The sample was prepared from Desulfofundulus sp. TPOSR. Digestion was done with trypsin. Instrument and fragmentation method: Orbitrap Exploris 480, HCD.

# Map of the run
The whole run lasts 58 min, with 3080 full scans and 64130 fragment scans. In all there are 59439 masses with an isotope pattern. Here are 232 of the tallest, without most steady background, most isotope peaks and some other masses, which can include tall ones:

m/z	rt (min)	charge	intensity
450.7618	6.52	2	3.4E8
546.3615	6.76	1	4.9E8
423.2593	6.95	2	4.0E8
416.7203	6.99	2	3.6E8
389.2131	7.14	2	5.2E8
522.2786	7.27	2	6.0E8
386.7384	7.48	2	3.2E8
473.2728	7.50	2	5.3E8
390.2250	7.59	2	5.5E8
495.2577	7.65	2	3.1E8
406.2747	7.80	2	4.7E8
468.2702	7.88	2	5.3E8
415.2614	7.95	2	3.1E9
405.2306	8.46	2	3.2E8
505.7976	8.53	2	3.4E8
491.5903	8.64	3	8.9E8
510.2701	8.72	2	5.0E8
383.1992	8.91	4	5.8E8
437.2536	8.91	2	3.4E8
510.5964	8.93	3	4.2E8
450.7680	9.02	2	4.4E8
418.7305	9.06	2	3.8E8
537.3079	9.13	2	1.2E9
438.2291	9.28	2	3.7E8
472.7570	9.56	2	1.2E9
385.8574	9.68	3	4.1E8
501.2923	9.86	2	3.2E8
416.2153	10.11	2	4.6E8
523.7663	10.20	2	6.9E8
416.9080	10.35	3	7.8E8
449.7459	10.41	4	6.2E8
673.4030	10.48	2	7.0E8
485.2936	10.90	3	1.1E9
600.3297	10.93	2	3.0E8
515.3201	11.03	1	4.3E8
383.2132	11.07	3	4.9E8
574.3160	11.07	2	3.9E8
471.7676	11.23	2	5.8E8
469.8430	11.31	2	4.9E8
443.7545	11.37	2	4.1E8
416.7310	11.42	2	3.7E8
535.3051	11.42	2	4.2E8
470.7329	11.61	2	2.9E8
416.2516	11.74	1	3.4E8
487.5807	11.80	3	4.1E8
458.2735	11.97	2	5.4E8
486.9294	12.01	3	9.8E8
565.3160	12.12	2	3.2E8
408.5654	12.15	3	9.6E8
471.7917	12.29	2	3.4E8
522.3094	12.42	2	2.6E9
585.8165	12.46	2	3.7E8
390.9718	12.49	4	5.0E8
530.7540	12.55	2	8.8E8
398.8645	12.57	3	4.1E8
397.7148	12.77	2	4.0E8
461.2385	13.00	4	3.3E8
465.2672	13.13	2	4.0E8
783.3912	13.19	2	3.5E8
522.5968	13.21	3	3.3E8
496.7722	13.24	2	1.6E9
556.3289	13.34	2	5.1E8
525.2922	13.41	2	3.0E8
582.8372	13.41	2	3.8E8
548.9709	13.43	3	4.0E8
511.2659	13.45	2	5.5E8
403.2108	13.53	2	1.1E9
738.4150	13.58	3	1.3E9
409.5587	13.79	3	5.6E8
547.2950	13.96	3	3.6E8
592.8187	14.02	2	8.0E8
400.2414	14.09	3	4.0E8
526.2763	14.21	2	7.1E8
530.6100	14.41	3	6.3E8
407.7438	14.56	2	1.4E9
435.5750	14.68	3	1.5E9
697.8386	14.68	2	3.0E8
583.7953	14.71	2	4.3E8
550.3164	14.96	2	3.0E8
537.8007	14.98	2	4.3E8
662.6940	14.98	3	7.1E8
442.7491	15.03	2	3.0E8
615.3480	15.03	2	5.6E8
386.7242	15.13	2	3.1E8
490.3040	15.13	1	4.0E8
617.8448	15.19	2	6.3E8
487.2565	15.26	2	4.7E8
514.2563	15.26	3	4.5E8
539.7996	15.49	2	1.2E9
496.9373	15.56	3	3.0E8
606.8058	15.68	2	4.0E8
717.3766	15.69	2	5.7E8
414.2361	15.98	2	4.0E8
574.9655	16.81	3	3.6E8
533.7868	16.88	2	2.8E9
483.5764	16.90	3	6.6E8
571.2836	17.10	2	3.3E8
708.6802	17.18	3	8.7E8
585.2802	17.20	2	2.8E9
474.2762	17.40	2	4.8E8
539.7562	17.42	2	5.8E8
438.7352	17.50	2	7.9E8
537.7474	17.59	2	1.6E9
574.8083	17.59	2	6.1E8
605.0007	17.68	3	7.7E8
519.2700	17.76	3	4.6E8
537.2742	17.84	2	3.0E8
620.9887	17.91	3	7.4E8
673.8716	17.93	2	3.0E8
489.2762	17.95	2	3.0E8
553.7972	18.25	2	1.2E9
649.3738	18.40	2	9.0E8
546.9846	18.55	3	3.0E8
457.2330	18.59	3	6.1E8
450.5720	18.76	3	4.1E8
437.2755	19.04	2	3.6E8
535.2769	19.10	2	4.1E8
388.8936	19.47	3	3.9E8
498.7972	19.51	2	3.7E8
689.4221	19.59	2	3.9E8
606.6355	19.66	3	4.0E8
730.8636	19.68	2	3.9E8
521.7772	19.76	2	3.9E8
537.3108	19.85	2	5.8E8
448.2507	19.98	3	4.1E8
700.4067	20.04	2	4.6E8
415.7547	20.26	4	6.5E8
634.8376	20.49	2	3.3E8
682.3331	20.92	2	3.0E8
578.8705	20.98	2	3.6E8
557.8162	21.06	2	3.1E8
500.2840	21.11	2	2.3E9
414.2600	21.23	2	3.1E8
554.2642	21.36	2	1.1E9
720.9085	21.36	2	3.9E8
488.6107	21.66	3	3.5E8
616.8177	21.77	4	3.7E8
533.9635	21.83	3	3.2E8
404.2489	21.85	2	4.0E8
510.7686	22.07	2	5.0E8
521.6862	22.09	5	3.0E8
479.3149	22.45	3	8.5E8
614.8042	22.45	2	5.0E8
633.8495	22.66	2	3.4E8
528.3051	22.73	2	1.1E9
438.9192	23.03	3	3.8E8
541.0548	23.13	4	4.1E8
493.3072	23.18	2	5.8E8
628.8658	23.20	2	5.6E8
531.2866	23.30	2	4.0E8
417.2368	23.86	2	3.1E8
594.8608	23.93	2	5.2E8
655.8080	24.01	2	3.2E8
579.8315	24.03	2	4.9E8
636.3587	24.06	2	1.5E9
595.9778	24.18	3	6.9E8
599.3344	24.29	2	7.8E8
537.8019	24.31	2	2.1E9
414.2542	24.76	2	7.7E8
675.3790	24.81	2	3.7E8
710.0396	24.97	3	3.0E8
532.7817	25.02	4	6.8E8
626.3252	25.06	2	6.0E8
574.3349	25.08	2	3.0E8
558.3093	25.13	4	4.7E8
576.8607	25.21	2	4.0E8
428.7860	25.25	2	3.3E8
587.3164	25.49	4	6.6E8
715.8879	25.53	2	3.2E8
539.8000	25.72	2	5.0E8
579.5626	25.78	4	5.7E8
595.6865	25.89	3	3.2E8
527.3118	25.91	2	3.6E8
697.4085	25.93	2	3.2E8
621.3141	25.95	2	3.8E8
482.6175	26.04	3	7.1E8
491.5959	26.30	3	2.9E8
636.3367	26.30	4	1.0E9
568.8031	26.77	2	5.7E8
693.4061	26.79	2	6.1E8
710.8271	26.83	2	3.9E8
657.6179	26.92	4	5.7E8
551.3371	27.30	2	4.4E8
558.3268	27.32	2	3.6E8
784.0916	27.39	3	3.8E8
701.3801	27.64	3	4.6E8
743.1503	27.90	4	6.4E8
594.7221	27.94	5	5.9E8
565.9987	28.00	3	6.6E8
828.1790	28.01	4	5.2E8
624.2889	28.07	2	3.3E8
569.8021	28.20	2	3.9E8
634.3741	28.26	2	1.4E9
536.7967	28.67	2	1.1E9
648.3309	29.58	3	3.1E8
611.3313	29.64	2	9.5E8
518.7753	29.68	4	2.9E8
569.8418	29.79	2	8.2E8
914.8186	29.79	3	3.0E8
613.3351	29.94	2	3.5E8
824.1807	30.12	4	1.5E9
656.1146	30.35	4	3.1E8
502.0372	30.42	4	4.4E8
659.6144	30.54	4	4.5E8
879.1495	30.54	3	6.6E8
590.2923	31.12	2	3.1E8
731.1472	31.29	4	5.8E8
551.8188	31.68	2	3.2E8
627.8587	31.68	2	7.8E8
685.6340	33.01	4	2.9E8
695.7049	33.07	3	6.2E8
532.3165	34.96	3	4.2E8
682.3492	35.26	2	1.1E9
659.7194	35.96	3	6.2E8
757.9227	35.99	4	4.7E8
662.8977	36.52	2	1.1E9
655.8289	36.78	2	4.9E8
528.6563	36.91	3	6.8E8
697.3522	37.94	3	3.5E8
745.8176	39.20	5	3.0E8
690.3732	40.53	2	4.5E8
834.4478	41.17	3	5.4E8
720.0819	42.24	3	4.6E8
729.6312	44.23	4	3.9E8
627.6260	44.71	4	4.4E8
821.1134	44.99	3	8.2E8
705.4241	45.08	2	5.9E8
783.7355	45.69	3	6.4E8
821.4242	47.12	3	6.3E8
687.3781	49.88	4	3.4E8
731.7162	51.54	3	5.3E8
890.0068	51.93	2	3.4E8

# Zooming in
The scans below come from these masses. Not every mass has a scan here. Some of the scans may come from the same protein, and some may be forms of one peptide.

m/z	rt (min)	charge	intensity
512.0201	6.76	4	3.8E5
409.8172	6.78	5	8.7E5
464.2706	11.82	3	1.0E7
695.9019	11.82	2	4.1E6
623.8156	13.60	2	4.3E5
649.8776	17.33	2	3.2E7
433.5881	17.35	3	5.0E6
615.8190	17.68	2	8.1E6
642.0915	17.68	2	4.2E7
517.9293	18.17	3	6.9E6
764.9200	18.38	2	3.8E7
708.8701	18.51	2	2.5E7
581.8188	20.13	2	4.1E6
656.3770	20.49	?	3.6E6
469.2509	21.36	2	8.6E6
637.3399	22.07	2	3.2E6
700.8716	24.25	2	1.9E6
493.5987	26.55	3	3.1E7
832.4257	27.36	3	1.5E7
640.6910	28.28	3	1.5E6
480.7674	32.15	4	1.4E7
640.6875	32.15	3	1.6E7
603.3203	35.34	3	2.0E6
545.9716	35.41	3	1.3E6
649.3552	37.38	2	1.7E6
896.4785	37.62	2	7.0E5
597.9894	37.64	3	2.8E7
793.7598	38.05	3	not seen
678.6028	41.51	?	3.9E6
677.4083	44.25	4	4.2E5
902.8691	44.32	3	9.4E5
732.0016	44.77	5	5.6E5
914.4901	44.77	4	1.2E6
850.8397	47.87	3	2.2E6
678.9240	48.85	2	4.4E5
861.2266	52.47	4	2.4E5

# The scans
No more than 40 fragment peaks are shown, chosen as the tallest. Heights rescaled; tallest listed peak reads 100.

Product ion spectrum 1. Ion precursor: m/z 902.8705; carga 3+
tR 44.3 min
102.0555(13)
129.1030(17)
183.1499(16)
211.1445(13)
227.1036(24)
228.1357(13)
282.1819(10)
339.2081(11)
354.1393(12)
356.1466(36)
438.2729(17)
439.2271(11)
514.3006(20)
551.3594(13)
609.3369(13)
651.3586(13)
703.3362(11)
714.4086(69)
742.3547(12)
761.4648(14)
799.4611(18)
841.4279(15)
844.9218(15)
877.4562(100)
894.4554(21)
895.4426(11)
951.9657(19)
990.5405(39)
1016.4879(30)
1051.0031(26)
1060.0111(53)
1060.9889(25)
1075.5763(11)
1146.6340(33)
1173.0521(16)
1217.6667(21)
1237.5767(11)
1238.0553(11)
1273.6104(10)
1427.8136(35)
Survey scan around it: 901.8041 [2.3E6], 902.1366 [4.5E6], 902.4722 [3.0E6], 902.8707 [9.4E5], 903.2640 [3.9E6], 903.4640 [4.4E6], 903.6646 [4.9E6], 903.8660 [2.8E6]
Ions assigned:
761.46  b13^2
129.10  y1-H2O
102.06  E immonium
Sequences that fit: {"RVVQAEIENLKKLGVEIVTNAVVGK": "tentative, 60%"}
From: Glutamate synthase (NADPH/NADH) small chain (SAMN02745219_02206, A0A1M6I5E3, Desulfofundulus thermosubterraneus), if the peptide is right

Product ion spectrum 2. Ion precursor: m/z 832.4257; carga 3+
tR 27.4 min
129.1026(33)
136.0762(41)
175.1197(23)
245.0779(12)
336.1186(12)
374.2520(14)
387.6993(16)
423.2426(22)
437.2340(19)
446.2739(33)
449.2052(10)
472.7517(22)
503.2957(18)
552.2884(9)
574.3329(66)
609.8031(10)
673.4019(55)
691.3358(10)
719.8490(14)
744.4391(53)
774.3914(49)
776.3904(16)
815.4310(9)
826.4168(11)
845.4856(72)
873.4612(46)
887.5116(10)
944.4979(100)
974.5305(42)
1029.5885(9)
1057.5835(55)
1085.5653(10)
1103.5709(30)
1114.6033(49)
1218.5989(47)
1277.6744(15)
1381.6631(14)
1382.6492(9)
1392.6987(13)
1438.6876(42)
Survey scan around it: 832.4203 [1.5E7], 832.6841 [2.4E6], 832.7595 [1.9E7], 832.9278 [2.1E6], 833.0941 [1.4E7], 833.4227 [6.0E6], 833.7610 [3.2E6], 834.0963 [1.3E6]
Ions assigned:
175.12  y1 +R
374.25  y3 +AK
503.30  y4 +E
574.33  y5 +A
673.40  y6 +V
744.44  y7 +A
845.49  y8 +T
423.24  y8^2
974.53  y9 +E
1103.57  y10 +E
552.29  y10^2
1218.60  y11 +D
609.80  y11^2
1381.66  y12 +Y
691.34  y12^2
1438.69  y13 +G
719.85  y13^2
776.39  y14^2 +L
774.39  b6
387.70  b6^2
873.46  b7 +V
437.23  b7^2
944.50  b8 +A
472.75  b8^2
1057.58  b9 +L
1114.60  b10 +G
1277.67  b11 +Y
1392.70  b12 +D
1085.57  y10-H2O
1029.59  a9
826.42  p-H2O^3
245.08  DE internal
336.12  GYD internal
449.21  LGYD internal
136.08  Y immonium
Sequences that fit: {"IRNFNEVALGYDEETAVAEAKR": "confident, 99%"}
From: Glutamate synthase (NADPH/NADH) small chain (SAMN02745219_02206, A0A1M6I5E3, Desulfofundulus thermosubterraneus)

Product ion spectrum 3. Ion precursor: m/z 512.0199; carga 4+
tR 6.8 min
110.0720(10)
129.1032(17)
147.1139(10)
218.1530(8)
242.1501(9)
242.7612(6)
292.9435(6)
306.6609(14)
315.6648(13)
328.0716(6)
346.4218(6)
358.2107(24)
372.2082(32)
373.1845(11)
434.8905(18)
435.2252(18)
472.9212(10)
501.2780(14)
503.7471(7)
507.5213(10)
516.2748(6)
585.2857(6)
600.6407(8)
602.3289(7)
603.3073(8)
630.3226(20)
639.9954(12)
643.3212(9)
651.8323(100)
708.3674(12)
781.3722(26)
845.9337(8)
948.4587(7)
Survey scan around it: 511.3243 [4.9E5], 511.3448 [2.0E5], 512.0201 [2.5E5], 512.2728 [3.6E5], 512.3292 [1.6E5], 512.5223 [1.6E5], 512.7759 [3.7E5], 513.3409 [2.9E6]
Ions assigned:
147.11  y1 +K
218.15  y2 +A
603.31  y10^2
651.83  y11^2 +P
434.89  y11^3
708.37  y12^2 +L
373.18  b3 +RSE
501.28  b4 +K
630.32  b5 +E
315.66  b5^2
372.21  b6^2 +L
845.93  b14^2
129.10  y1-H2O
643.32  y11-NH3^2
306.66  b5-H2O^2
602.33  a5
507.52  p-H2O^4
110.07  H immonium
435.23  y11^3 isotope
Sequences that fit: {"RSEKELPARHEEVEHAK": "confident, 99%"}
From: Glutamate synthase (NADPH/NADH) small chain (SAMN02745219_02206, A0A1M6I5E3, Desulfofundulus thermosubterraneus)

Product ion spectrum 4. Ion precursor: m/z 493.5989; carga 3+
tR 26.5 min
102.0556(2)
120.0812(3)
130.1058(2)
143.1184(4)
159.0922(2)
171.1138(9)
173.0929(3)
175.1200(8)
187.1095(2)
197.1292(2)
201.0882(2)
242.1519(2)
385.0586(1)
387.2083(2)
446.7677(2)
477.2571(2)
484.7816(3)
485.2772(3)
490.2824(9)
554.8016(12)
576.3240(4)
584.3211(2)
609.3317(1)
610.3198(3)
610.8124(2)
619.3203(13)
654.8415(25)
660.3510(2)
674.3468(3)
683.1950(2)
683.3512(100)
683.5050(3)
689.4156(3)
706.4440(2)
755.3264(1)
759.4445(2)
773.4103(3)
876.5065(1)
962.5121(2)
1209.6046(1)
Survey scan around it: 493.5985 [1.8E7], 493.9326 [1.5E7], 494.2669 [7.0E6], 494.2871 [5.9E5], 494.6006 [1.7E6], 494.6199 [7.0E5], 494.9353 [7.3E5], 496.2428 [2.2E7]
Ions assigned:
175.12  y1 +R
706.44  y5
446.77  y6^2 +W
490.28  y7^2 +S
554.80  y8^2 +E
619.32  y9^2 +E
654.84  y10^2 +A
683.35  y11^2 +G
171.11  b2 +LG
242.15  b3 +A
477.26  y3-NH3
576.32  y4-NH3
689.42  y5-NH3
962.51  y7-NH3
610.32  y9-H2O^2
610.81  y9-NH3^2
674.35  y11-H2O^2
143.12  a2
173.09  AE-CO internal
201.09  AE internal
387.21  SWI internal
102.06  E immonium
159.09  W immonium
Sequences that fit: {"LGAEESWIVYRR": "confident, 99%"}
From: Glutamate synthase (NADPH/NADH) small chain (SAMN02745219_02206, A0A1M6I5E3, Desulfofundulus thermosubterraneus)

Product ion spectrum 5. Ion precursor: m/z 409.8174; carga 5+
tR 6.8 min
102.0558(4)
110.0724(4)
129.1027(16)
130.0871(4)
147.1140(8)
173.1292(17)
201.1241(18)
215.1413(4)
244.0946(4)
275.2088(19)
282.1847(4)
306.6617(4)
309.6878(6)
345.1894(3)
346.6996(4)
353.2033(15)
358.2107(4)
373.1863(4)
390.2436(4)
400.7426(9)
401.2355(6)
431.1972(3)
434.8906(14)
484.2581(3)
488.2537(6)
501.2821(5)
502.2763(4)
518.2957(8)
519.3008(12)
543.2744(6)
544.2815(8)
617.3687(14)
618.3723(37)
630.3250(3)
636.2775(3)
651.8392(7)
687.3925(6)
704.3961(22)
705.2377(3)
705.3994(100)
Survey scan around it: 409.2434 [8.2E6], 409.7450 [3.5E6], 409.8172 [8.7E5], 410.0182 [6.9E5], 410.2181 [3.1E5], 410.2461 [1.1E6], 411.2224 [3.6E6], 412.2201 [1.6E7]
Same neutral mass as scan 3, in a different charge state and at about the same time. The peaks in common include that scan's b3, b4, b5, y1, y11^2 and y11^3.
Ions assigned:
147.11  y1 +K
484.26  y4 +EHA
651.84  y11^2
434.89  y11^3
373.19  b3 +RSE
501.28  b4 +K
630.33  b5 +E
488.25  b12^3
129.10  y1-H2O
130.09  y1-NH3
201.12  y2-NH3
306.66  b5-H2O^2
345.19  a3
102.06  E immonium
110.07  H immonium
Sequences that fit: {"RSEKELPARHEEVEHAK": "fairly confident, 90%"}
From: Glutamate synthase (NADPH/NADH) small chain (SAMN02745219_02206, A0A1M6I5E3, Desulfofundulus thermosubterraneus)

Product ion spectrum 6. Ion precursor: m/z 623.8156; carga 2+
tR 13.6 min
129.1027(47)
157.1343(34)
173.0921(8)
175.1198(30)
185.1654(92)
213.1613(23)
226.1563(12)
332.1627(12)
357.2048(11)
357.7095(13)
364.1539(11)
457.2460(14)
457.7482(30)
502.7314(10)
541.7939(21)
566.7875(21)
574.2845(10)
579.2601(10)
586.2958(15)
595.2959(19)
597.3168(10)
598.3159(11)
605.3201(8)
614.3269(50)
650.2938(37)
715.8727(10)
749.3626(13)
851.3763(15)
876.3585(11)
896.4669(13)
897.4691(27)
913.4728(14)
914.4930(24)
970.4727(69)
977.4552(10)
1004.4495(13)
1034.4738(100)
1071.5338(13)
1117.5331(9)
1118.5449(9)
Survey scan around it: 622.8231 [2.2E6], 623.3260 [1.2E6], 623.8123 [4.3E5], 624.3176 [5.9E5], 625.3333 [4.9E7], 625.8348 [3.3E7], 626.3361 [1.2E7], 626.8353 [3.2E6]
Ions assigned:
175.12  y1 +R
579.26  y5
650.29  y6 +A
749.36  y7 +V
977.46  y10 +GGN
1034.47  y11 +G
574.28  y12^2 +L
213.16  b2 +VL
586.30  y6-CH4SO
970.47  y11-CH4SO
185.17  a2
Sequences that fit: {"VLGGGNVAM(+15.99)DAAR": "tentative, 50%", "VIGGGNVAM(+15.99)DAAR": "tentative, 50%"}
From: Glutamate synthase (NADPH/NADH) small chain (SAMN02745219_02206, A0A1M6I5E3, Desulfofundulus thermosubterraneus)

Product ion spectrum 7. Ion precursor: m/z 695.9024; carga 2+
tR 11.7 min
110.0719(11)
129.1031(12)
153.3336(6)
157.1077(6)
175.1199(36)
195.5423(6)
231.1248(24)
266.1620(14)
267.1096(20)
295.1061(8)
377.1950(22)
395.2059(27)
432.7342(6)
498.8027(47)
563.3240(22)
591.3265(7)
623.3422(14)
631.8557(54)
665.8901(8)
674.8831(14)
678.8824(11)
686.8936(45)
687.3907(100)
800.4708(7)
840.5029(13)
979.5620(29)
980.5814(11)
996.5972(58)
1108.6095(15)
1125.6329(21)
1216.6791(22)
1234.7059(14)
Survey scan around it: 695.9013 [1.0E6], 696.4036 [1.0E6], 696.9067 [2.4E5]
Ions assigned:
175.12  y1 +R
800.47  y7
996.60  y9 +PV
498.80  y9^2
1125.63  y10 +E
563.32  y10^2
631.86  y11^2 +H
266.16  b2 +KH
395.21  b3 +E
591.33  b5 +PV
1216.68  b11
157.11  y1-H2O
979.56  y9-NH3
1108.61  y10-NH3
623.34  y11-NH3^2
377.20  b3-H2O
686.89  p-H2O^2
687.39  p-NH3^2
267.11  HE internal
110.07  H immonium
Sequences that fit: {"KHEPVGIGRLER": "fairly confident, 90%"}
From: Glutamate synthase (NADPH/NADH) small chain (SAMN02745219_02206, A0A1M6I5E3, Desulfofundulus thermosubterraneus)

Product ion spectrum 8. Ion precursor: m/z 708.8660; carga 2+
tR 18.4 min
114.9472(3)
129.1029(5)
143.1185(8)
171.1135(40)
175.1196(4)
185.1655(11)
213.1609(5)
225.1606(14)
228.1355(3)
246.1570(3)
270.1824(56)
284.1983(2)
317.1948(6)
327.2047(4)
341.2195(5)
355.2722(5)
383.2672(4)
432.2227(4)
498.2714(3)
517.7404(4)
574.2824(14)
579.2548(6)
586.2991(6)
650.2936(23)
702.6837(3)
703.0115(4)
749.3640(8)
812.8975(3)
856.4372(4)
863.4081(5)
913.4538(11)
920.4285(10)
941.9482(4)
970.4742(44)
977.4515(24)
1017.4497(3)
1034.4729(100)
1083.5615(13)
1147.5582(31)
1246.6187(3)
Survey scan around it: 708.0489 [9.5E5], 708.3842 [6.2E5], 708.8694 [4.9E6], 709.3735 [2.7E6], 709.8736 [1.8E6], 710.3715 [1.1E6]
Ions assigned:
175.12  y1 +R
246.16  y2 +A
317.19  y3 +A
432.22  y4 +D
579.25  y5 +M(+15.99)
650.29  y6 +A
749.36  y7 +V
863.41  y8 +N
920.43  y9 +G
977.45  y10 +G
1034.47  y11 +G
517.74  y11^2
1147.56  y12 +L
574.28  y12^2
1246.62  y13 +V
171.11  b2 +VA
270.18  b3 +V
383.27  b4 +L
586.30  y6-CH4SO
913.45  y10-CH4SO
970.47  y11-CH4SO
1017.45  y11-NH3
1083.56  y12-CH4SO
143.12  a2
355.27  a4
185.17  VL-CO internal
213.16  VL internal
228.14  LGG internal
284.20  AVL internal
327.20  VLGG internal
341.22  AVLG internal
Sequences that fit: {"VAVLGGGNVAM(+15.99)DAAR": "tentative, 45%", "VAVIGGGNVAM(+15.99)DAAR": "tentative, 45%"}
From: Glutamate synthase (NADPH/NADH) small chain (SAMN02745219_02206, A0A1M6I5E3, Desulfofundulus thermosubterraneus)

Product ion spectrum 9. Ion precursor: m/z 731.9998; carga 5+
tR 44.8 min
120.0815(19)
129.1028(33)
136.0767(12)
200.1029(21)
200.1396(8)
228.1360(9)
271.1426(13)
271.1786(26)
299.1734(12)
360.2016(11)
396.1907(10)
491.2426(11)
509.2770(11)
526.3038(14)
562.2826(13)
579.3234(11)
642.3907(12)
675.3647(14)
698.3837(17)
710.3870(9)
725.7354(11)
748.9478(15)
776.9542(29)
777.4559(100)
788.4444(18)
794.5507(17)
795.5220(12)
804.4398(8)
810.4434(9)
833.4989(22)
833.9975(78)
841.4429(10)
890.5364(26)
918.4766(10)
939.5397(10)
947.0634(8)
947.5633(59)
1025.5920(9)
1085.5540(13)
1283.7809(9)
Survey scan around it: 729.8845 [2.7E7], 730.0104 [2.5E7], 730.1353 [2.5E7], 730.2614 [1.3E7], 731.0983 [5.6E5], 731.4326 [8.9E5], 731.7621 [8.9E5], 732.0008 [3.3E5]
Ions assigned:
360.20  y4
491.24  y5 +M
562.28  y6 +A
675.36  y7 +L
788.44  y8 +I
698.38  b7
120.08  F immonium
Sequences that fit: {"KGNIVADPQTGATSKPGVFAGGDVVTGAATVILAMGAGR as its M+1 isotope": "tentative, 55%"}
From: Glutamate synthase (NADPH/NADH) small chain (SAMN02745219_02206, A0A1M6I5E3, Desulfofundulus thermosubterraneus), if the peptide is right

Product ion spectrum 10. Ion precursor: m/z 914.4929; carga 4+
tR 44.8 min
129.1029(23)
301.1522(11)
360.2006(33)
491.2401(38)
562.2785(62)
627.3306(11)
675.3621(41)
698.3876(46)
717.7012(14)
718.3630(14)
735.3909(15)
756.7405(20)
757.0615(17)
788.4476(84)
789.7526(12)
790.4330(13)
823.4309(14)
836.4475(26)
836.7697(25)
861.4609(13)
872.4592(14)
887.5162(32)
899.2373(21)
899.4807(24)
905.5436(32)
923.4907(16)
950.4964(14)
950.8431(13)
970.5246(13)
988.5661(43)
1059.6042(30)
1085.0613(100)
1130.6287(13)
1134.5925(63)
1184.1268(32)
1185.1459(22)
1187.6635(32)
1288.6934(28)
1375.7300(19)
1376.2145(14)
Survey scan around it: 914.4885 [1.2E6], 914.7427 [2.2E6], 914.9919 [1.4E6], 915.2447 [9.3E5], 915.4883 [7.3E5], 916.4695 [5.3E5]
Ions assigned:
360.20  y4
491.24  y5 +M
562.28  y6 +A
675.36  y7 +L
788.45  y8 +I
887.52  y9 +V
988.57  y10 +T
1059.60  y11 +A
1130.63  y12 +A
1187.66  y13 +G
1288.69  y14 +T
698.39  b7
923.49  b9 +PQ
627.33  b13^2
861.46  b18^2
970.52  b20^2 +FA
1085.06  b23^2 +GGD
1134.59  b24^2 +V
756.74  b24^3
1184.13  b25^2 +V
789.75  b25^3
823.43  b26^3 +T
1375.73  b30-H2O^2
1376.21  b30-NH3^2
301.15  TGAA internal
Sequences that fit: {"KGNIVADPQTGATSKPGVFAGGDVVTGAATVILAMGAGR": "fairly confident, 90%"}
From: Glutamate synthase (NADPH/NADH) small chain (SAMN02745219_02206, A0A1M6I5E3, Desulfofundulus thermosubterraneus)

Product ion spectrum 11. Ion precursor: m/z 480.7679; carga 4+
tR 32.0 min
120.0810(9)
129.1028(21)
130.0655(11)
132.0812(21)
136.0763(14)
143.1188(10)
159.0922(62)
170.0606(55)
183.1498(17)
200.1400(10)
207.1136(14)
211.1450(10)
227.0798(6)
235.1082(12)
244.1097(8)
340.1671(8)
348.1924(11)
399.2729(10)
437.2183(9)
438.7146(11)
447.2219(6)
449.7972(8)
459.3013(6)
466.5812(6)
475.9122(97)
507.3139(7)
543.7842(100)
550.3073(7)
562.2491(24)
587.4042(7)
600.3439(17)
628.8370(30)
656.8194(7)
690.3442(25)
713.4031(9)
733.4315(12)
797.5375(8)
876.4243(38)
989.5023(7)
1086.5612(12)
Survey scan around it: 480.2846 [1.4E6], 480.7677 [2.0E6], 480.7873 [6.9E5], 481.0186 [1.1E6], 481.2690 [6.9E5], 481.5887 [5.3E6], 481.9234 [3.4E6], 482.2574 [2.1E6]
Ions assigned:
459.30  y4
587.40  y5 +K
797.54  y7 +PI
399.27  y7^2
449.80  y8^2 +T
507.31  y9^2 +D
600.34  y10^2 +W
713.40  y12^2 +PE
235.11  b2 +AY
348.19  b3 +L
129.10  y1-H2O
207.11  a2
120.08  F immonium
136.08  Y immonium
159.09  W immonium
Sequences that fit: {"AYLFPEWDTPIKVGRK": "confident, 99%"}
From: Glutamate synthase (NADPH/NADH) small chain (SAMN02745219_02206, A0A1M6I5E3, Desulfofundulus thermosubterraneus)
Likely also present: WGLPIWKDENGK (3+, m/z 481.59): b2 244.11, y4 447.22, y5 562.25, y6 690.34, y7 876.42, y8 989.50, y9 1086.56

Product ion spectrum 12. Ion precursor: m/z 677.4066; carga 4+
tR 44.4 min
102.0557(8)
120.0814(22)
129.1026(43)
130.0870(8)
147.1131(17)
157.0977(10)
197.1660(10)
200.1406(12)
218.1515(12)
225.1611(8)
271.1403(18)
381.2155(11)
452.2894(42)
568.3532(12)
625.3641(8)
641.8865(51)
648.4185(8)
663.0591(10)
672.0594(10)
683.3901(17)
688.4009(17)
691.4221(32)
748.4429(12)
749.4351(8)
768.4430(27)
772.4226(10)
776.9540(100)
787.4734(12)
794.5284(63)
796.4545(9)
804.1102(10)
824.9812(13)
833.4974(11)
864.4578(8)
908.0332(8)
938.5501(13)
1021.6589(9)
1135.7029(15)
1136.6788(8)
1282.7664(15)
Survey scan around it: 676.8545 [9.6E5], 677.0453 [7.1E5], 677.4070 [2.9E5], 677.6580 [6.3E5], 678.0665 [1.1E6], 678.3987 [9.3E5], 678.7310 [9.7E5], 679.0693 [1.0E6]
Ions assigned:
147.11  y1 +K
688.40  y7
787.47  y8 +V
683.39  b6
796.45  b7 +I
129.10  y1-H2O
130.09  y1-NH3
102.06  E immonium
Sequences that fit: {"RVVQAEIENLKKLGVEIVTNAVVGK": "tentative, 60%"}
From: Glutamate synthase (NADPH/NADH) small chain (SAMN02745219_02206, A0A1M6I5E3, Desulfofundulus thermosubterraneus), if the peptide is right

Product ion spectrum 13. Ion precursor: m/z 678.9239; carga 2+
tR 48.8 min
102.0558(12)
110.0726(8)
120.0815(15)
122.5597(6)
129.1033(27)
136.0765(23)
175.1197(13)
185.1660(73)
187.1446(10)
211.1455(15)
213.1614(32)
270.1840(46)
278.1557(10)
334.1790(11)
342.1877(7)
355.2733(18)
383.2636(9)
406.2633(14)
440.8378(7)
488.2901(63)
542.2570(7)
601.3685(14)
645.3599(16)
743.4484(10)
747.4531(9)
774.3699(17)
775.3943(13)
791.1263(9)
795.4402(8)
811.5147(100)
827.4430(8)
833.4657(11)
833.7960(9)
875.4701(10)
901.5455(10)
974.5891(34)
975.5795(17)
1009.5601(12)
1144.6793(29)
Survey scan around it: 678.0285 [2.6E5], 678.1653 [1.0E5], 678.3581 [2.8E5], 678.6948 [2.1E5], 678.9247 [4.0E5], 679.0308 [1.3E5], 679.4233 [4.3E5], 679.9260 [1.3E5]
Ions assigned:
278.16  y2 +MK
488.29  y4 +PL
601.37  y5 +L
811.51  y7 +PL
406.26  y7^2
974.59  y8 +Y
1144.68  y10 +GL
213.16  b2 +LV
270.18  b3 +G
383.26  b4 +L
129.10  y1-H2O
185.17  a2
355.27  a4
211.15  PL internal
334.18  GLY internal
342.19  PLM internal
136.08  Y immonium
Sequences that fit: {"LVGLYPLLPLMK": "confident, 99%"}
From: DUF4351 domain-containing protein (GFC01_13560, A0A6N7IT59, Desulfofundulus thermobenzoicus)

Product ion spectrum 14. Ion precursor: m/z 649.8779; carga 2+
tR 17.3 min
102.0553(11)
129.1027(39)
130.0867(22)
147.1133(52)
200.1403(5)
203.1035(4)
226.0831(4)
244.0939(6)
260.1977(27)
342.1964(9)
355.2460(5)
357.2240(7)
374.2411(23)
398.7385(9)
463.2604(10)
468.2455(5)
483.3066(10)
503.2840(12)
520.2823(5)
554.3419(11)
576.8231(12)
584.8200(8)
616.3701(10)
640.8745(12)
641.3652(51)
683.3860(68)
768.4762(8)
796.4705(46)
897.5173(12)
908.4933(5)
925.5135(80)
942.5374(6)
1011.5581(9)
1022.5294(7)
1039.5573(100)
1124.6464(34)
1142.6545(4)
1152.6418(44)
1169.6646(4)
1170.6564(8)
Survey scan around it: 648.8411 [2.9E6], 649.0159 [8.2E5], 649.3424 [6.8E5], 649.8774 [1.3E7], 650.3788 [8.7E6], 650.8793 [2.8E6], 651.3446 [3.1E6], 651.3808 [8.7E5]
Ions assigned:
147.11  y1 +K
260.20  y2 +L
374.24  y3 +N
503.28  y4 +E
616.37  y5 +I
1142.65  y10
355.25  b3 +RVV
483.31  b4 +Q
554.34  b5 +A
683.39  b6 +E
342.20  b6^2
796.47  b7 +I
398.74  b7^2
925.51  b8 +E
463.26  b8^2
1039.56  b9 +N
520.28  b9^2
1152.64  b10 +L
576.82  b10^2
129.10  y1-H2O
130.09  y1-NH3
908.49  b8-NH3
1022.53  b9-NH3
768.48  a7
897.52  a8
1011.56  a9
1124.65  a10
640.87  p-H2O^2
641.37  p-NH3^2
226.08  EN-H2O internal
244.09  EN internal
102.06  E immonium
Sequences that fit: {"RVVQAEIENLK": "confident, 99%"}
From: Glutamate synthase (NADPH/NADH) small chain (SAMN02745219_02206, A0A1M6I5E3, Desulfofundulus thermosubterraneus)

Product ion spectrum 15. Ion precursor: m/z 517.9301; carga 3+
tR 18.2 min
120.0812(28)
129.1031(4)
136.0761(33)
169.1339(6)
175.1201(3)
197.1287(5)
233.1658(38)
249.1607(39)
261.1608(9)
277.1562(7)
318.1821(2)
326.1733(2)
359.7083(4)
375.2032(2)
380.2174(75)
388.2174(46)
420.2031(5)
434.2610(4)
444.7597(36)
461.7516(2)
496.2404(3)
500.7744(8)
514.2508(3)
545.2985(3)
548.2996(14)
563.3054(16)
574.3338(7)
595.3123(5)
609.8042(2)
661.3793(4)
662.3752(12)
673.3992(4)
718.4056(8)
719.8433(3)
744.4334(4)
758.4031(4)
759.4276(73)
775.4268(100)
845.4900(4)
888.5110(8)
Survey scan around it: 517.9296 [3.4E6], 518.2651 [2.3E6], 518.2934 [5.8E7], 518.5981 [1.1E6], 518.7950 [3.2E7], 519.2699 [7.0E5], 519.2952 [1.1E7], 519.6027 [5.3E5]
Relative to scan 2, this peptide measures about 943.49 Da lighter. Shared peaks include that scan's y1, y5, y6, y7, y8, y11^2 and y13^2.
Ions assigned:
175.12  y1 +R
574.33  y5
673.40  y6 +V
744.43  y7 +A
845.49  y8 +T
609.80  y11^2 +DEE
719.84  y13^2 +GY
136.08  Y immonium
Sequences that fit: {"LGYDEETAVAEAKR": "fairly confident, 90%"}
From: Glutamate synthase (NADPH/NADH) small chain (SAMN02745219_02206, A0A1M6I5E3, Desulfofundulus thermosubterraneus)

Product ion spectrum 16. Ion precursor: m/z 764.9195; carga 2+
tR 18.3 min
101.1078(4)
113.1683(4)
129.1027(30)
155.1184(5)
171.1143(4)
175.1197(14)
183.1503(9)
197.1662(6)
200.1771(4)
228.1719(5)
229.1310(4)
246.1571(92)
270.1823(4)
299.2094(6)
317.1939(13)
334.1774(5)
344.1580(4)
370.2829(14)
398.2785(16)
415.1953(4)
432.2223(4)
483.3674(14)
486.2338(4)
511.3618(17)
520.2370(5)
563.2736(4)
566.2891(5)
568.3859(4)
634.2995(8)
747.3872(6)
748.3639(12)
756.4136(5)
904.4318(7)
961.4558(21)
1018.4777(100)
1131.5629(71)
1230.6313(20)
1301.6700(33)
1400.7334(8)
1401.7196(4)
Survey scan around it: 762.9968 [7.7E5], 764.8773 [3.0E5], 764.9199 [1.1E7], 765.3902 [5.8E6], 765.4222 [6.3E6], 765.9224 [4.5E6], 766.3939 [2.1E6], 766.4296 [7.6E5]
Ions assigned:
175.12  y1 +R
246.16  y2 +A
317.19  y3 +A
432.22  y4 +D
634.30  y6 +AM
904.43  y9 +GNV
961.46  y10 +G
1018.48  y11 +G
1131.56  y12 +L
566.29  y12^2
1230.63  y13 +V
1301.67  y14 +A
1400.73  y15 +V
228.17  b2 +KV
299.21  b3 +A
398.28  b4 +V
511.36  b5 +L
568.39  b6 +G
229.13  y2-NH3
415.20  y4-NH3
101.11  a1
200.18  a2
370.28  a4
483.37  a5
756.41  p-NH3^2
171.11  VA internal
270.18  VAV internal
Sequences that fit: {"KVAVLGGGNVAMDAAR": "tentative, 50%", "KVAVIGGGNVAMDAAR": "tentative, 50%"}
From: Glutamate synthase (NADPH/NADH) small chain (SAMN02745219_02206, A0A1M6I5E3, Desulfofundulus thermosubterraneus)

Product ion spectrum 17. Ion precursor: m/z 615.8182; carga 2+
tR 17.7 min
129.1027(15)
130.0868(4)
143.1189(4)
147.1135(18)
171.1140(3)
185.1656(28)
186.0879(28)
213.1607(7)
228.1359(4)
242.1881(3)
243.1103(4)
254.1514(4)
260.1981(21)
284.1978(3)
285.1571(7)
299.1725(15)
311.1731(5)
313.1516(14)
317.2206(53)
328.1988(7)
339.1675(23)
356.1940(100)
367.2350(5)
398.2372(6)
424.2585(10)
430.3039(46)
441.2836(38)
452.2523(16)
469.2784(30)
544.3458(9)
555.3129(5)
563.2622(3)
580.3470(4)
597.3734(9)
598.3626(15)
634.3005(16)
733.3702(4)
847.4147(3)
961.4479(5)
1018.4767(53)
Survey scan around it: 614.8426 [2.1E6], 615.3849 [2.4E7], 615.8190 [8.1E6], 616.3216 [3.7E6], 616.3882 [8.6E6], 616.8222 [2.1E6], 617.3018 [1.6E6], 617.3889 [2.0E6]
Ions assigned:
563.26  y5
634.30  y6 +A
733.37  y7 +V
847.41  y8 +N
961.45  y10 +GG
1018.48  y11 +G
213.16  b2 +VL
185.17  a2
242.19  a3
Sequences that fit: {"VLGGGNVAMDAAR": "tentative, 50%", "VIGGGNVAMDAAR": "tentative, 50%"}
From: Glutamate synthase (NADPH/NADH) small chain (SAMN02745219_02206, A0A1M6I5E3, Desulfofundulus thermosubterraneus)

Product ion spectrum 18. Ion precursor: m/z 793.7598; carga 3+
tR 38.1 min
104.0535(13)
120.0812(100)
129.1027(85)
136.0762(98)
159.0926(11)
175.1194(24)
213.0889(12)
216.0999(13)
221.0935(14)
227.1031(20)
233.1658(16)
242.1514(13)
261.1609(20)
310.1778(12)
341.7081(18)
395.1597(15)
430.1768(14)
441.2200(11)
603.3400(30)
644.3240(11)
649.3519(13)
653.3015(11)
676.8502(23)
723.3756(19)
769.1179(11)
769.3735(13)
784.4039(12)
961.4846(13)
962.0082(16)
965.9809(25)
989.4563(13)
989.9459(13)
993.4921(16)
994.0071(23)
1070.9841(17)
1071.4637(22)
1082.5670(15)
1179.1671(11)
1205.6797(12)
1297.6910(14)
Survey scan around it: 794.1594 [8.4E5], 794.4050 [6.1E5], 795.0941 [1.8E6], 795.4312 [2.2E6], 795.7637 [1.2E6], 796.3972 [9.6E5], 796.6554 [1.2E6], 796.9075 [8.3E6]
Ions assigned:
175.12  y1 +R
1297.69  y11
649.35  y11^2
216.10  b2 +TN
1082.57  b9
104.05  M immonium
120.08  F immonium
136.08  Y immonium
159.09  W immonium
Sequences that fit: {"TNLMKAYLFPEWDTPIKVGR": "tentative, 60%"}
From: Glutamate synthase (NADPH/NADH) small chain (SAMN02745219_02206, A0A1M6I5E3, Desulfofundulus thermosubterraneus), if the peptide is right

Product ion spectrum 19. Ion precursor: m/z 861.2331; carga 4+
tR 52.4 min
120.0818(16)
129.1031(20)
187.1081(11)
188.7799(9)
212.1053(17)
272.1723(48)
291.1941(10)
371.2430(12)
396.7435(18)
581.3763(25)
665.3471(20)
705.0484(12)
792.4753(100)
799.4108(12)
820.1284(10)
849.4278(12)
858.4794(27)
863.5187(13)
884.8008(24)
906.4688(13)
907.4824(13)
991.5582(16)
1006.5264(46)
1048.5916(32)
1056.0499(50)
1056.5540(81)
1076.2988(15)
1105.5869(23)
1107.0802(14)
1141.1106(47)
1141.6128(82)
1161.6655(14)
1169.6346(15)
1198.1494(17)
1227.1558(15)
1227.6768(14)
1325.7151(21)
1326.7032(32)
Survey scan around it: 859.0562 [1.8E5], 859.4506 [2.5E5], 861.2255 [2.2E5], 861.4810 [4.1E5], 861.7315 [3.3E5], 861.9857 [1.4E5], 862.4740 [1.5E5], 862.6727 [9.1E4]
Ions assigned:
272.17  y2 +PR
371.24  y3 +V
581.38  y5 +PL
291.19  y5^2
792.48  y7 +PN
396.74  y7^2
863.52  y8 +A
991.56  y9 +Q
1048.59  y10 +G
1161.67  y11 +I
799.41  b14^2
906.47  b16^2 +VD
1006.53  b18^2 +TV
1056.05  b19^2 +V
1105.59  b20^2 +V
1141.11  b21^2 +A
1325.72  b25^2
212.11  PN internal
120.08  F immonium
1056.55  b19^2 isotope
1141.61  b21^2 isotope
Sequences that fit: {"RRPVPIPGSEFVM(+15.99)DVDTVVVAIGQAPNPLVPR": "fairly confident, 90%"}
From: Glutamate synthase (NADPH/NADH) small chain (SAMN02745219_02206, A0A1M6I5E3, Desulfofundulus thermosubterraneus)

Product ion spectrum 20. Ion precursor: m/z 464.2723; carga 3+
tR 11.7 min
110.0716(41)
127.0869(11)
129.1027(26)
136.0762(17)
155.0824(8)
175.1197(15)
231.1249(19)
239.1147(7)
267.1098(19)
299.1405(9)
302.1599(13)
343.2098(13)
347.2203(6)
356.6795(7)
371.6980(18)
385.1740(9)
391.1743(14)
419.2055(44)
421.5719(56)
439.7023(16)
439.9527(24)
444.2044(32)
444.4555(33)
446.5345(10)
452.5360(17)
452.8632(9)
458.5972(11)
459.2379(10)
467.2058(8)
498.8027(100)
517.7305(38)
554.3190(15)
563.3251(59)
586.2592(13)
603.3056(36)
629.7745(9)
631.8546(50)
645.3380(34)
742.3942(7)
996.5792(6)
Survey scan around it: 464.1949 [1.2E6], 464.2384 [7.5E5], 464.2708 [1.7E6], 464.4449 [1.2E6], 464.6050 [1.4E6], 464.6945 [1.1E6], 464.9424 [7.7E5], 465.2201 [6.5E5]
The same neutral mass as scan 7, in a different charge state and at about the same time. Recurring here: that scan's y1, y9^2, y10^2 and y11^2.
Ions assigned:
175.12  y1 +R
498.80  y9^2
563.33  y10^2 +E
631.85  y11^2 +H
421.57  y11^3
554.32  y10-H2O^2
458.60  p-NH3^3
110.07  H immonium
Sequences that fit: {"KHEPVGIGRLER": "fairly confident, 90%"}
From: Glutamate synthase (NADPH/NADH) small chain (SAMN02745219_02206, A0A1M6I5E3, Desulfofundulus thermosubterraneus)

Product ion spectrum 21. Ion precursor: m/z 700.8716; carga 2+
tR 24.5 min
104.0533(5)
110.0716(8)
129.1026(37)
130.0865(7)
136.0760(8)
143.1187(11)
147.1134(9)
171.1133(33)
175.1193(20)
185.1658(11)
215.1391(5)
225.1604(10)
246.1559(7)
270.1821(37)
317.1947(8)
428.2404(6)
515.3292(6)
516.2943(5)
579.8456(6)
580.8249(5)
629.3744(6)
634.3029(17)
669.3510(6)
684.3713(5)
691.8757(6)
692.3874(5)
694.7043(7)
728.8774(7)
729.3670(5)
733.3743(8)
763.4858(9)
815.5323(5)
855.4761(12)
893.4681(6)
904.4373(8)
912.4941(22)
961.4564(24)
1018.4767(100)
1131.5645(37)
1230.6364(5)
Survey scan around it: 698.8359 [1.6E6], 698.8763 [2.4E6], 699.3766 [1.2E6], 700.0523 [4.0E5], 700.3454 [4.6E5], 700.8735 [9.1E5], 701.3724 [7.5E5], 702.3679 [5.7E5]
Ions assigned:
175.12  y1 +R
246.16  y2 +A
317.19  y3 +A
634.30  y6 +AMD
733.37  y7 +V
904.44  y9 +GN
961.46  y10 +G
1018.48  y11 +G
1131.56  y12 +L
1230.64  y13 +V
171.11  b2 +VA
270.18  b3 +V
143.12  a2
691.88  p-H2O^2
104.05  M immonium
Sequences that fit: {"VAVLGGGNVAMDAAR": "tentative, 50%", "VAVIGGGNVAMDAAR": "tentative, 50%"}
From: Glutamate synthase (NADPH/NADH) small chain (SAMN02745219_02206, A0A1M6I5E3, Desulfofundulus thermosubterraneus)

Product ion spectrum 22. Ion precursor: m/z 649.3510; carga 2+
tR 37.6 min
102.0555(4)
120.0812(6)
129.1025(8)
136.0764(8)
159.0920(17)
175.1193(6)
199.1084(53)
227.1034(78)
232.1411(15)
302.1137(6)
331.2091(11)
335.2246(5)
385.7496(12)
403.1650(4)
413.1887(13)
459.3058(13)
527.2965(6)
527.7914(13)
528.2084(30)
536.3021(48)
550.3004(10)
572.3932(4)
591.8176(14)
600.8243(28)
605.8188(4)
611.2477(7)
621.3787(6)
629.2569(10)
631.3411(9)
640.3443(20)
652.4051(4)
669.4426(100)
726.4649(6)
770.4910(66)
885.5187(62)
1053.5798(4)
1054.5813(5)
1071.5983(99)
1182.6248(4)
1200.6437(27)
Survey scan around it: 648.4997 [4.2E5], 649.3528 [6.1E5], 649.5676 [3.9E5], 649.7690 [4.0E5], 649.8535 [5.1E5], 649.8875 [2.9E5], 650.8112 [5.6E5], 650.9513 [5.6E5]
Ions assigned:
175.12  y1 +R
232.14  y2 +G
331.21  y3 +V
459.31  y4 +K
572.39  y5 +I
669.44  y6 +P
335.22  y6^2
770.49  y7 +T
385.75  y7^2
885.52  y8 +D
1071.60  y9 +W
536.30  y9^2
1200.64  y10 +E
600.82  y10^2
227.10  b2 +PE
528.21  b4 +WD
629.26  b5 +T
1053.58  y9-H2O
1054.58  y9-NH3
527.30  y9-H2O^2
527.79  y9-NH3^2
1182.62  y10-H2O
591.82  y10-H2O^2
611.25  b5-H2O
199.11  a2
640.34  p-H2O^2
302.11  WD internal
403.17  WDT internal
102.06  E immonium
159.09  W immonium
Sequences that fit: {"PEWDTPIKVGR": "confident, 99%"}
From: Glutamate synthase (NADPH/NADH) small chain (SAMN02745219_02206, A0A1M6I5E3, Desulfofundulus thermosubterraneus)

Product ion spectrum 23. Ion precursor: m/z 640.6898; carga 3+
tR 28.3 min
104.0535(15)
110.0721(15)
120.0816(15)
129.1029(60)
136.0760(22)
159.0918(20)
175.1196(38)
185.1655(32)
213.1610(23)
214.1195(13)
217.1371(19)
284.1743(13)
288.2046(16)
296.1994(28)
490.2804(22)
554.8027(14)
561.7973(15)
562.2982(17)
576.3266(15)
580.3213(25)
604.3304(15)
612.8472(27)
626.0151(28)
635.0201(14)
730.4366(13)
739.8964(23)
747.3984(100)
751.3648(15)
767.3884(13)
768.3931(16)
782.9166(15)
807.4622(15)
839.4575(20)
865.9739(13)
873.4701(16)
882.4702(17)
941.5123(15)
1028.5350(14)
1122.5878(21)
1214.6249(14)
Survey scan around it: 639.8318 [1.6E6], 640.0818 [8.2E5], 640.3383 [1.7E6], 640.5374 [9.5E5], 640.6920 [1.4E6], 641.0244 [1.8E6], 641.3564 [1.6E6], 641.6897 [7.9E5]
Compared with scan 4, the neutral mass is about 441.27 Da heavier. The peaks in common include scan 4's y1, y7^2 and y8^2.
Ions assigned:
175.12  y1 +R
490.28  y7^2
554.80  y8^2 +E
739.90  y12^2
941.51  b9
1028.54  b10 +S
1214.62  b11 +W
873.47  b15^2
576.33  y4-NH3
865.97  y14-NH3^2
635.02  p-NH3^3
136.08  Y immonium
159.09  W immonium
Sequences that fit: {"TALRLGAEESWIVYRR": "fairly confident, 90%"}
From: Glutamate synthase (NADPH/NADH) small chain (SAMN02745219_02206, A0A1M6I5E3, Desulfofundulus thermosubterraneus)

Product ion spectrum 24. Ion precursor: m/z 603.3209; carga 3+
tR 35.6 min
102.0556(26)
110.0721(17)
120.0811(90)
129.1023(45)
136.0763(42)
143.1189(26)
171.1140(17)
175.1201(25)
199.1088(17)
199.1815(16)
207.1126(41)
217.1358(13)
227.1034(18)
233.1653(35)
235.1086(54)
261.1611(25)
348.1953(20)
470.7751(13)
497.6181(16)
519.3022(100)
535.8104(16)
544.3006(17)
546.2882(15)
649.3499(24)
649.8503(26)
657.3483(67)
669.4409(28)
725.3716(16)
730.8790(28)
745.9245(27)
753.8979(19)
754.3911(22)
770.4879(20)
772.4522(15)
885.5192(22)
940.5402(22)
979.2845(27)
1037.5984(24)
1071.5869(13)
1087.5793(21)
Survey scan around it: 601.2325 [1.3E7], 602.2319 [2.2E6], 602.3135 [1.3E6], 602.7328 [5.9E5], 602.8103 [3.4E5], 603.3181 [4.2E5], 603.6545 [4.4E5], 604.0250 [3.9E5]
Against scan 11, this peptide measures about 112.10 Da lighter. The peaks in common include scan 11's b2 and b3. Moved by the same mass, divided by the ion's charge: that scan's y10^2 to 544.30 (y9^2 here), y12^2 to 657.35 (y11^2 here).
Ions assigned:
175.12  y1 +R
669.44  y6
770.49  y7 +T
885.52  y8 +D
1087.58  y9 +W(+15.99)
544.30  y9^2
657.35  y11^2 +PE
730.88  y12^2 +F
235.11  b2 +AY
348.20  b3 +L
207.11  a2
171.11  TP-CO internal
199.11  TP internal
227.10  PE internal
233.17  LF-CO internal
261.16  LF internal
102.06  E immonium
120.08  F immonium
136.08  Y immonium
Sequences that fit: {"AYLFPEW(+15.99)DTPIKVGR": "fairly confident, 90%"}
From: Glutamate synthase (NADPH/NADH) small chain (SAMN02745219_02206, A0A1M6I5E3, Desulfofundulus thermosubterraneus)

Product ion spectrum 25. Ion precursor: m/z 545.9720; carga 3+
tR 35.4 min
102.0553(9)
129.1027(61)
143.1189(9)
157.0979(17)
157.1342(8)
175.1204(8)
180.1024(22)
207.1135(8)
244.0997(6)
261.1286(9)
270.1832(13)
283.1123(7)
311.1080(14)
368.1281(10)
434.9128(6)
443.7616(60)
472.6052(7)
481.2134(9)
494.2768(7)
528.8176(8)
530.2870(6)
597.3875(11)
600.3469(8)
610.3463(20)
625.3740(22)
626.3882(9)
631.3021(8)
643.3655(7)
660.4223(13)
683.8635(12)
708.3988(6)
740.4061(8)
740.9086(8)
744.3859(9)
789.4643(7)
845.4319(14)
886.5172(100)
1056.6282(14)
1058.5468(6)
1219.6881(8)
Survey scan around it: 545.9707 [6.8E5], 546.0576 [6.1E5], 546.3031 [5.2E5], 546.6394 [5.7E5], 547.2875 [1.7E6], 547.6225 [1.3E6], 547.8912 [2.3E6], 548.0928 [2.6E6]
Ions assigned:
660.42  y5
789.46  y6 +E
886.52  y7 +P
443.76  y7^2
1056.63  y9 +GI
528.82  y9^2
1219.69  y10 +Y
610.35  y10^2
683.86  y11^2 +M(+15.99)
740.41  y12^2 +L
157.10  b2 +GV
270.18  b3 +L
129.10  a2
261.13  LM(+15.99) internal
283.11  M(+15.99)Y-CO internal
311.11  M(+15.99)Y internal
368.13  M(+15.99)YG internal
481.21  LM(+15.99)YG internal
102.06  E immonium
740.91  y12^2 isotope
Sequences that fit: {"GVLM(+15.99)YGIPEFRLPK": "confident, 99%"}
From: Glutamate synthase (NADPH/NADH) small chain (SAMN02745219_02206, A0A1M6I5E3, Desulfofundulus thermosubterraneus)

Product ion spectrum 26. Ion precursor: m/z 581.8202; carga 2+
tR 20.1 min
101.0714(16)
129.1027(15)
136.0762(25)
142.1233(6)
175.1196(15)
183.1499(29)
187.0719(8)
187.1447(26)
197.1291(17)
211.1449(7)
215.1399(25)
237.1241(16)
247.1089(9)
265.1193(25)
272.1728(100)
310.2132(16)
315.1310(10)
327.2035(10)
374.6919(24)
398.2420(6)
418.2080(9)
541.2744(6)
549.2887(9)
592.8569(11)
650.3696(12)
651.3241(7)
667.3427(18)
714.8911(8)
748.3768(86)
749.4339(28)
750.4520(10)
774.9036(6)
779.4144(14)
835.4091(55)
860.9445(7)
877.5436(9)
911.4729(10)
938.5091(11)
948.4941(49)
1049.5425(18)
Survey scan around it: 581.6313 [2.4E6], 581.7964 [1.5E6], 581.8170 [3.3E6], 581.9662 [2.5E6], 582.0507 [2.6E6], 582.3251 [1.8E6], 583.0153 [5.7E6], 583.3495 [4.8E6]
Ions assigned:
175.12  y1 +R
651.32  y5
748.38  y6 +P
374.69  y6^2
835.41  y7 +S
418.21  y7^2
948.49  y8 +L
1049.54  y9 +T
215.14  b2 +IT
197.13  b2-H2O
310.21  b3-H2O
187.14  a2
101.07  Q immonium
136.08  Y immonium
Sequences that fit: {"ITLSPYQGQR": "fairly confident, 90%"}
From: DNA polymerase III subunit delta' (SAMN02745219_02107, A0A1M6HUX1, Desulfofundulus thermosubterraneus)

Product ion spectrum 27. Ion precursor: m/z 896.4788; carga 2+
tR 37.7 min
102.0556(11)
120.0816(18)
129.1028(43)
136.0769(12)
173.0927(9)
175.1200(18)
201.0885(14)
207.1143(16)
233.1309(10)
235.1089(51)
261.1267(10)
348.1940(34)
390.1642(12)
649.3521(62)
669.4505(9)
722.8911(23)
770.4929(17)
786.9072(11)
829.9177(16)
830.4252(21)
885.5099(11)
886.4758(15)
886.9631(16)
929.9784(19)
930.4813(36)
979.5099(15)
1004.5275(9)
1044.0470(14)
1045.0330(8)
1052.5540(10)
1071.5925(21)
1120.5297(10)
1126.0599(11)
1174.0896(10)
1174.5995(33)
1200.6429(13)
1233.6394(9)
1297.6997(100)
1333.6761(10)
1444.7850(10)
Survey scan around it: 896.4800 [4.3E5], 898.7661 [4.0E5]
Relative to scan 24, the neutral mass is about 16.00 Da lighter. The peaks in common include that scan's b2, b3, y1, y6 and y7. Moved by the same mass, divided by the ion's charge: that scan's y9 to 1071.59, y11^2 to 649.35, y12^2 to 722.89.
Ions assigned:
175.12  y1 +R
669.45  y6
770.49  y7 +T
1071.59  y9 +WD
1200.64  y10 +E
1297.70  y11 +P
649.35  y11^2
722.89  y12^2 +F
235.11  b2 +AY
348.19  b3 +L
207.11  a2
102.06  E immonium
120.08  F immonium
136.08  Y immonium
Sequences that fit: {"AYLFPEWDTPIKVGR": "confident, 99%"}
From: Glutamate synthase (NADPH/NADH) small chain (SAMN02745219_02206, A0A1M6I5E3, Desulfofundulus thermosubterraneus)

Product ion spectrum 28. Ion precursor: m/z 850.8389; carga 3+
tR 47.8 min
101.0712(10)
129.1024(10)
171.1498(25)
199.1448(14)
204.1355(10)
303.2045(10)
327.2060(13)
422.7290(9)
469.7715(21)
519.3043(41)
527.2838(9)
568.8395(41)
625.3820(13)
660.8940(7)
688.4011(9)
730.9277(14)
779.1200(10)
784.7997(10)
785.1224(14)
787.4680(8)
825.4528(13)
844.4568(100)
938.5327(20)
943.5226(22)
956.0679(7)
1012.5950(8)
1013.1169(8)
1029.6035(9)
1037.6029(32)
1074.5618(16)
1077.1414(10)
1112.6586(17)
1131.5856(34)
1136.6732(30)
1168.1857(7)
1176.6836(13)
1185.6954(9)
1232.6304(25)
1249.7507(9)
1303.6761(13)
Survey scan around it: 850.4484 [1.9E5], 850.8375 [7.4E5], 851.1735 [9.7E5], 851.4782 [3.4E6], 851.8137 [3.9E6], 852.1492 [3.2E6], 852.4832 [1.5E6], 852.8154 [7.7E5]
Ions assigned:
204.14  y2 +GK
303.20  y3 +V
688.40  y7
787.47  y8 +V
1029.60  y10 +EI
1185.70  y12 +GV
956.07  y18^2
1012.60  y19^2 +I
1077.14  y20^2 +E
1112.66  y21^2 +A
1176.68  y22^2 +Q
199.14  b2 +VV
327.21  b3 +Q
527.28  b5 +AE
129.10  y1-H2O
1168.19  y22-NH3^2
171.15  a2
101.07  Q immonium
Sequences that fit: {"VVQAEIENLKKLGVEIVTNAVVGK": "fairly confident, 90%"}
From: Glutamate synthase (NADPH/NADH) small chain (SAMN02745219_02206, A0A1M6I5E3, Desulfofundulus thermosubterraneus)

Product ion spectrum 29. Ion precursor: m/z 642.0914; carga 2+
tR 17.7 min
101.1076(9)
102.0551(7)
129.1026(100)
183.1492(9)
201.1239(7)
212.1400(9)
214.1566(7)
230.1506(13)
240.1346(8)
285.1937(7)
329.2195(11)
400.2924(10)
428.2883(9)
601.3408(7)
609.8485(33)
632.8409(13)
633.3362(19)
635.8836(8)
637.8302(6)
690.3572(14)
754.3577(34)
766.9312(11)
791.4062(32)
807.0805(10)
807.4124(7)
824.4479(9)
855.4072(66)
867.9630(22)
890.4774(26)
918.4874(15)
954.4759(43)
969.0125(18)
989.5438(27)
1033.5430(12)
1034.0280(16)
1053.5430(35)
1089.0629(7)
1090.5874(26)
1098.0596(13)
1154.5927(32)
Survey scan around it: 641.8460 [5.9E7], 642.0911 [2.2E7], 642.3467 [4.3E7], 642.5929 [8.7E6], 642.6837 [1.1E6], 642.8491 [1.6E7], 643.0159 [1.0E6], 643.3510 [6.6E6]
Ions assigned: none made
Sequences that fit: no peptide assigned
Several fragments fit a peptide of similar m/z: KTVVTGVEM(+15.99)FR (2+, m/z 641.85): b2 230.15, b3 329.22, b4 428.29, y6 754.36, y7 855.41, y8 954.48, y9 1053.54, y10 1154.59

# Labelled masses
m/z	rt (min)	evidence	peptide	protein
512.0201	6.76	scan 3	RSEKELPARHEEVEHAK	Glutamate synthase (NADPH/NADH) small chain (A0A1M6I5E3)
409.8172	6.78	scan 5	RSEKELPARHEEVEHAK	Glutamate synthase (NADPH/NADH) small chain (A0A1M6I5E3)
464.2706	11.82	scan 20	KHEPVGIGRLER	Glutamate synthase (NADPH/NADH) small chain (A0A1M6I5E3)
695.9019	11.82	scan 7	KHEPVGIGRLER	Glutamate synthase (NADPH/NADH) small chain (A0A1M6I5E3)
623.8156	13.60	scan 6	VLGGGNVAM(+15.99)DAAR (I or L uncertain)	Glutamate synthase (NADPH/NADH) small chain (A0A1M6I5E3)
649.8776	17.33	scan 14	RVVQAEIENLK	Glutamate synthase (NADPH/NADH) small chain (A0A1M6I5E3)
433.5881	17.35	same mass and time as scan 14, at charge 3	RVVQAEIENLK	Glutamate synthase (NADPH/NADH) small chain (A0A1M6I5E3)
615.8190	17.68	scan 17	VLGGGNVAMDAAR (I or L uncertain)	Glutamate synthase (NADPH/NADH) small chain (A0A1M6I5E3)
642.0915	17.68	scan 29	no label	-
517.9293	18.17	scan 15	LGYDEETAVAEAKR	Glutamate synthase (NADPH/NADH) small chain (A0A1M6I5E3)
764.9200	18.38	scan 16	KVAVLGGGNVAMDAAR (I or L uncertain)	Glutamate synthase (NADPH/NADH) small chain (A0A1M6I5E3)
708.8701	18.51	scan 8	VAVLGGGNVAM(+15.99)DAAR (I or L uncertain)	Glutamate synthase (NADPH/NADH) small chain (A0A1M6I5E3)
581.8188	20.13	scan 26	ITLSPYQGQR	DNA polymerase III subunit delta' (A0A1M6HUX1)
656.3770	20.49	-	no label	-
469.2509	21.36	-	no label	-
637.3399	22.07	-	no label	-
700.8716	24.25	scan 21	VAVLGGGNVAMDAAR (I or L uncertain)	Glutamate synthase (NADPH/NADH) small chain (A0A1M6I5E3)
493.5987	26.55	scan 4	LGAEESWIVYRR	Glutamate synthase (NADPH/NADH) small chain (A0A1M6I5E3)
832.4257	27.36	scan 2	IRNFNEVALGYDEETAVAEAKR	Glutamate synthase (NADPH/NADH) small chain (A0A1M6I5E3)
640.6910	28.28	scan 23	TALRLGAEESWIVYRR	Glutamate synthase (NADPH/NADH) small chain (A0A1M6I5E3)
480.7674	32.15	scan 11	AYLFPEWDTPIKVGRK	Glutamate synthase (NADPH/NADH) small chain (A0A1M6I5E3)
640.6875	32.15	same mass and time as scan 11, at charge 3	AYLFPEWDTPIKVGRK	Glutamate synthase (NADPH/NADH) small chain (A0A1M6I5E3)
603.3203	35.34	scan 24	AYLFPEW(+15.99)DTPIKVGR	Glutamate synthase (NADPH/NADH) small chain (A0A1M6I5E3)
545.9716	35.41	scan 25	GVLM(+15.99)YGIPEFRLPK	Glutamate synthase (NADPH/NADH) small chain (A0A1M6I5E3)
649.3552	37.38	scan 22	PEWDTPIKVGR	Glutamate synthase (NADPH/NADH) small chain (A0A1M6I5E3)
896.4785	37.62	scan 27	AYLFPEWDTPIKVGR	Glutamate synthase (NADPH/NADH) small chain (A0A1M6I5E3)
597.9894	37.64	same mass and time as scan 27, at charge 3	AYLFPEWDTPIKVGR	Glutamate synthase (NADPH/NADH) small chain (A0A1M6I5E3)
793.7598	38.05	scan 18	TNLMKAYLFPEWDTPIKVGR (uncertain)	Glutamate synthase (NADPH/NADH) small chain (A0A1M6I5E3), if the peptide is right
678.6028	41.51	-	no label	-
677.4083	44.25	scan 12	RVVQAEIENLKKLGVEIVTNAVVGK (uncertain)	Glutamate synthase (NADPH/NADH) small chain (A0A1M6I5E3), if the peptide is right
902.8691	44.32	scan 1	RVVQAEIENLKKLGVEIVTNAVVGK (uncertain)	Glutamate synthase (NADPH/NADH) small chain (A0A1M6I5E3), if the peptide is right
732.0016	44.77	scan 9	KGNIVADPQTGATSKPGVFAGGDVVTGAATVILAMGAGR as its M+1 isotope (uncertain)	Glutamate synthase (NADPH/NADH) small chain (A0A1M6I5E3), if the peptide is right
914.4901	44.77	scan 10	KGNIVADPQTGATSKPGVFAGGDVVTGAATVILAMGAGR	Glutamate synthase (NADPH/NADH) small chain (A0A1M6I5E3)
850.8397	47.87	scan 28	VVQAEIENLKKLGVEIVTNAVVGK	Glutamate synthase (NADPH/NADH) small chain (A0A1M6I5E3)
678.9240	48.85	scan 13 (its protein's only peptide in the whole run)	LVGLYPLLPLMK	DUF4351 domain-containing protein (A0A6N7IT59) (rests on one peptide)
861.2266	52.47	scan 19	RRPVPIPGSEFVM(+15.99)DVDTVVVAIGQAPNPLVPR	Glutamate synthase (NADPH/NADH) small chain (A0A1M6I5E3)

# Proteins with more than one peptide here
- Scans 2, 3, 4, 5, 6, 7, 8, 10, 11, 14, 15, 16, 17, 19, 20, 21, 22, 23, 24, 25, 27 and 28: 17 peptides of Glutamate synthase (NADPH/NADH) small chain (SAMN02745219_02206, A0A1M6I5E3, Desulfofundulus thermosubterraneus). These scans cover residues 23-44, 111-122, 180-218, 271-333, 375-406 and 416-454 of its 469 residues. Scans 1, 9, 12 and 18 may belong here too.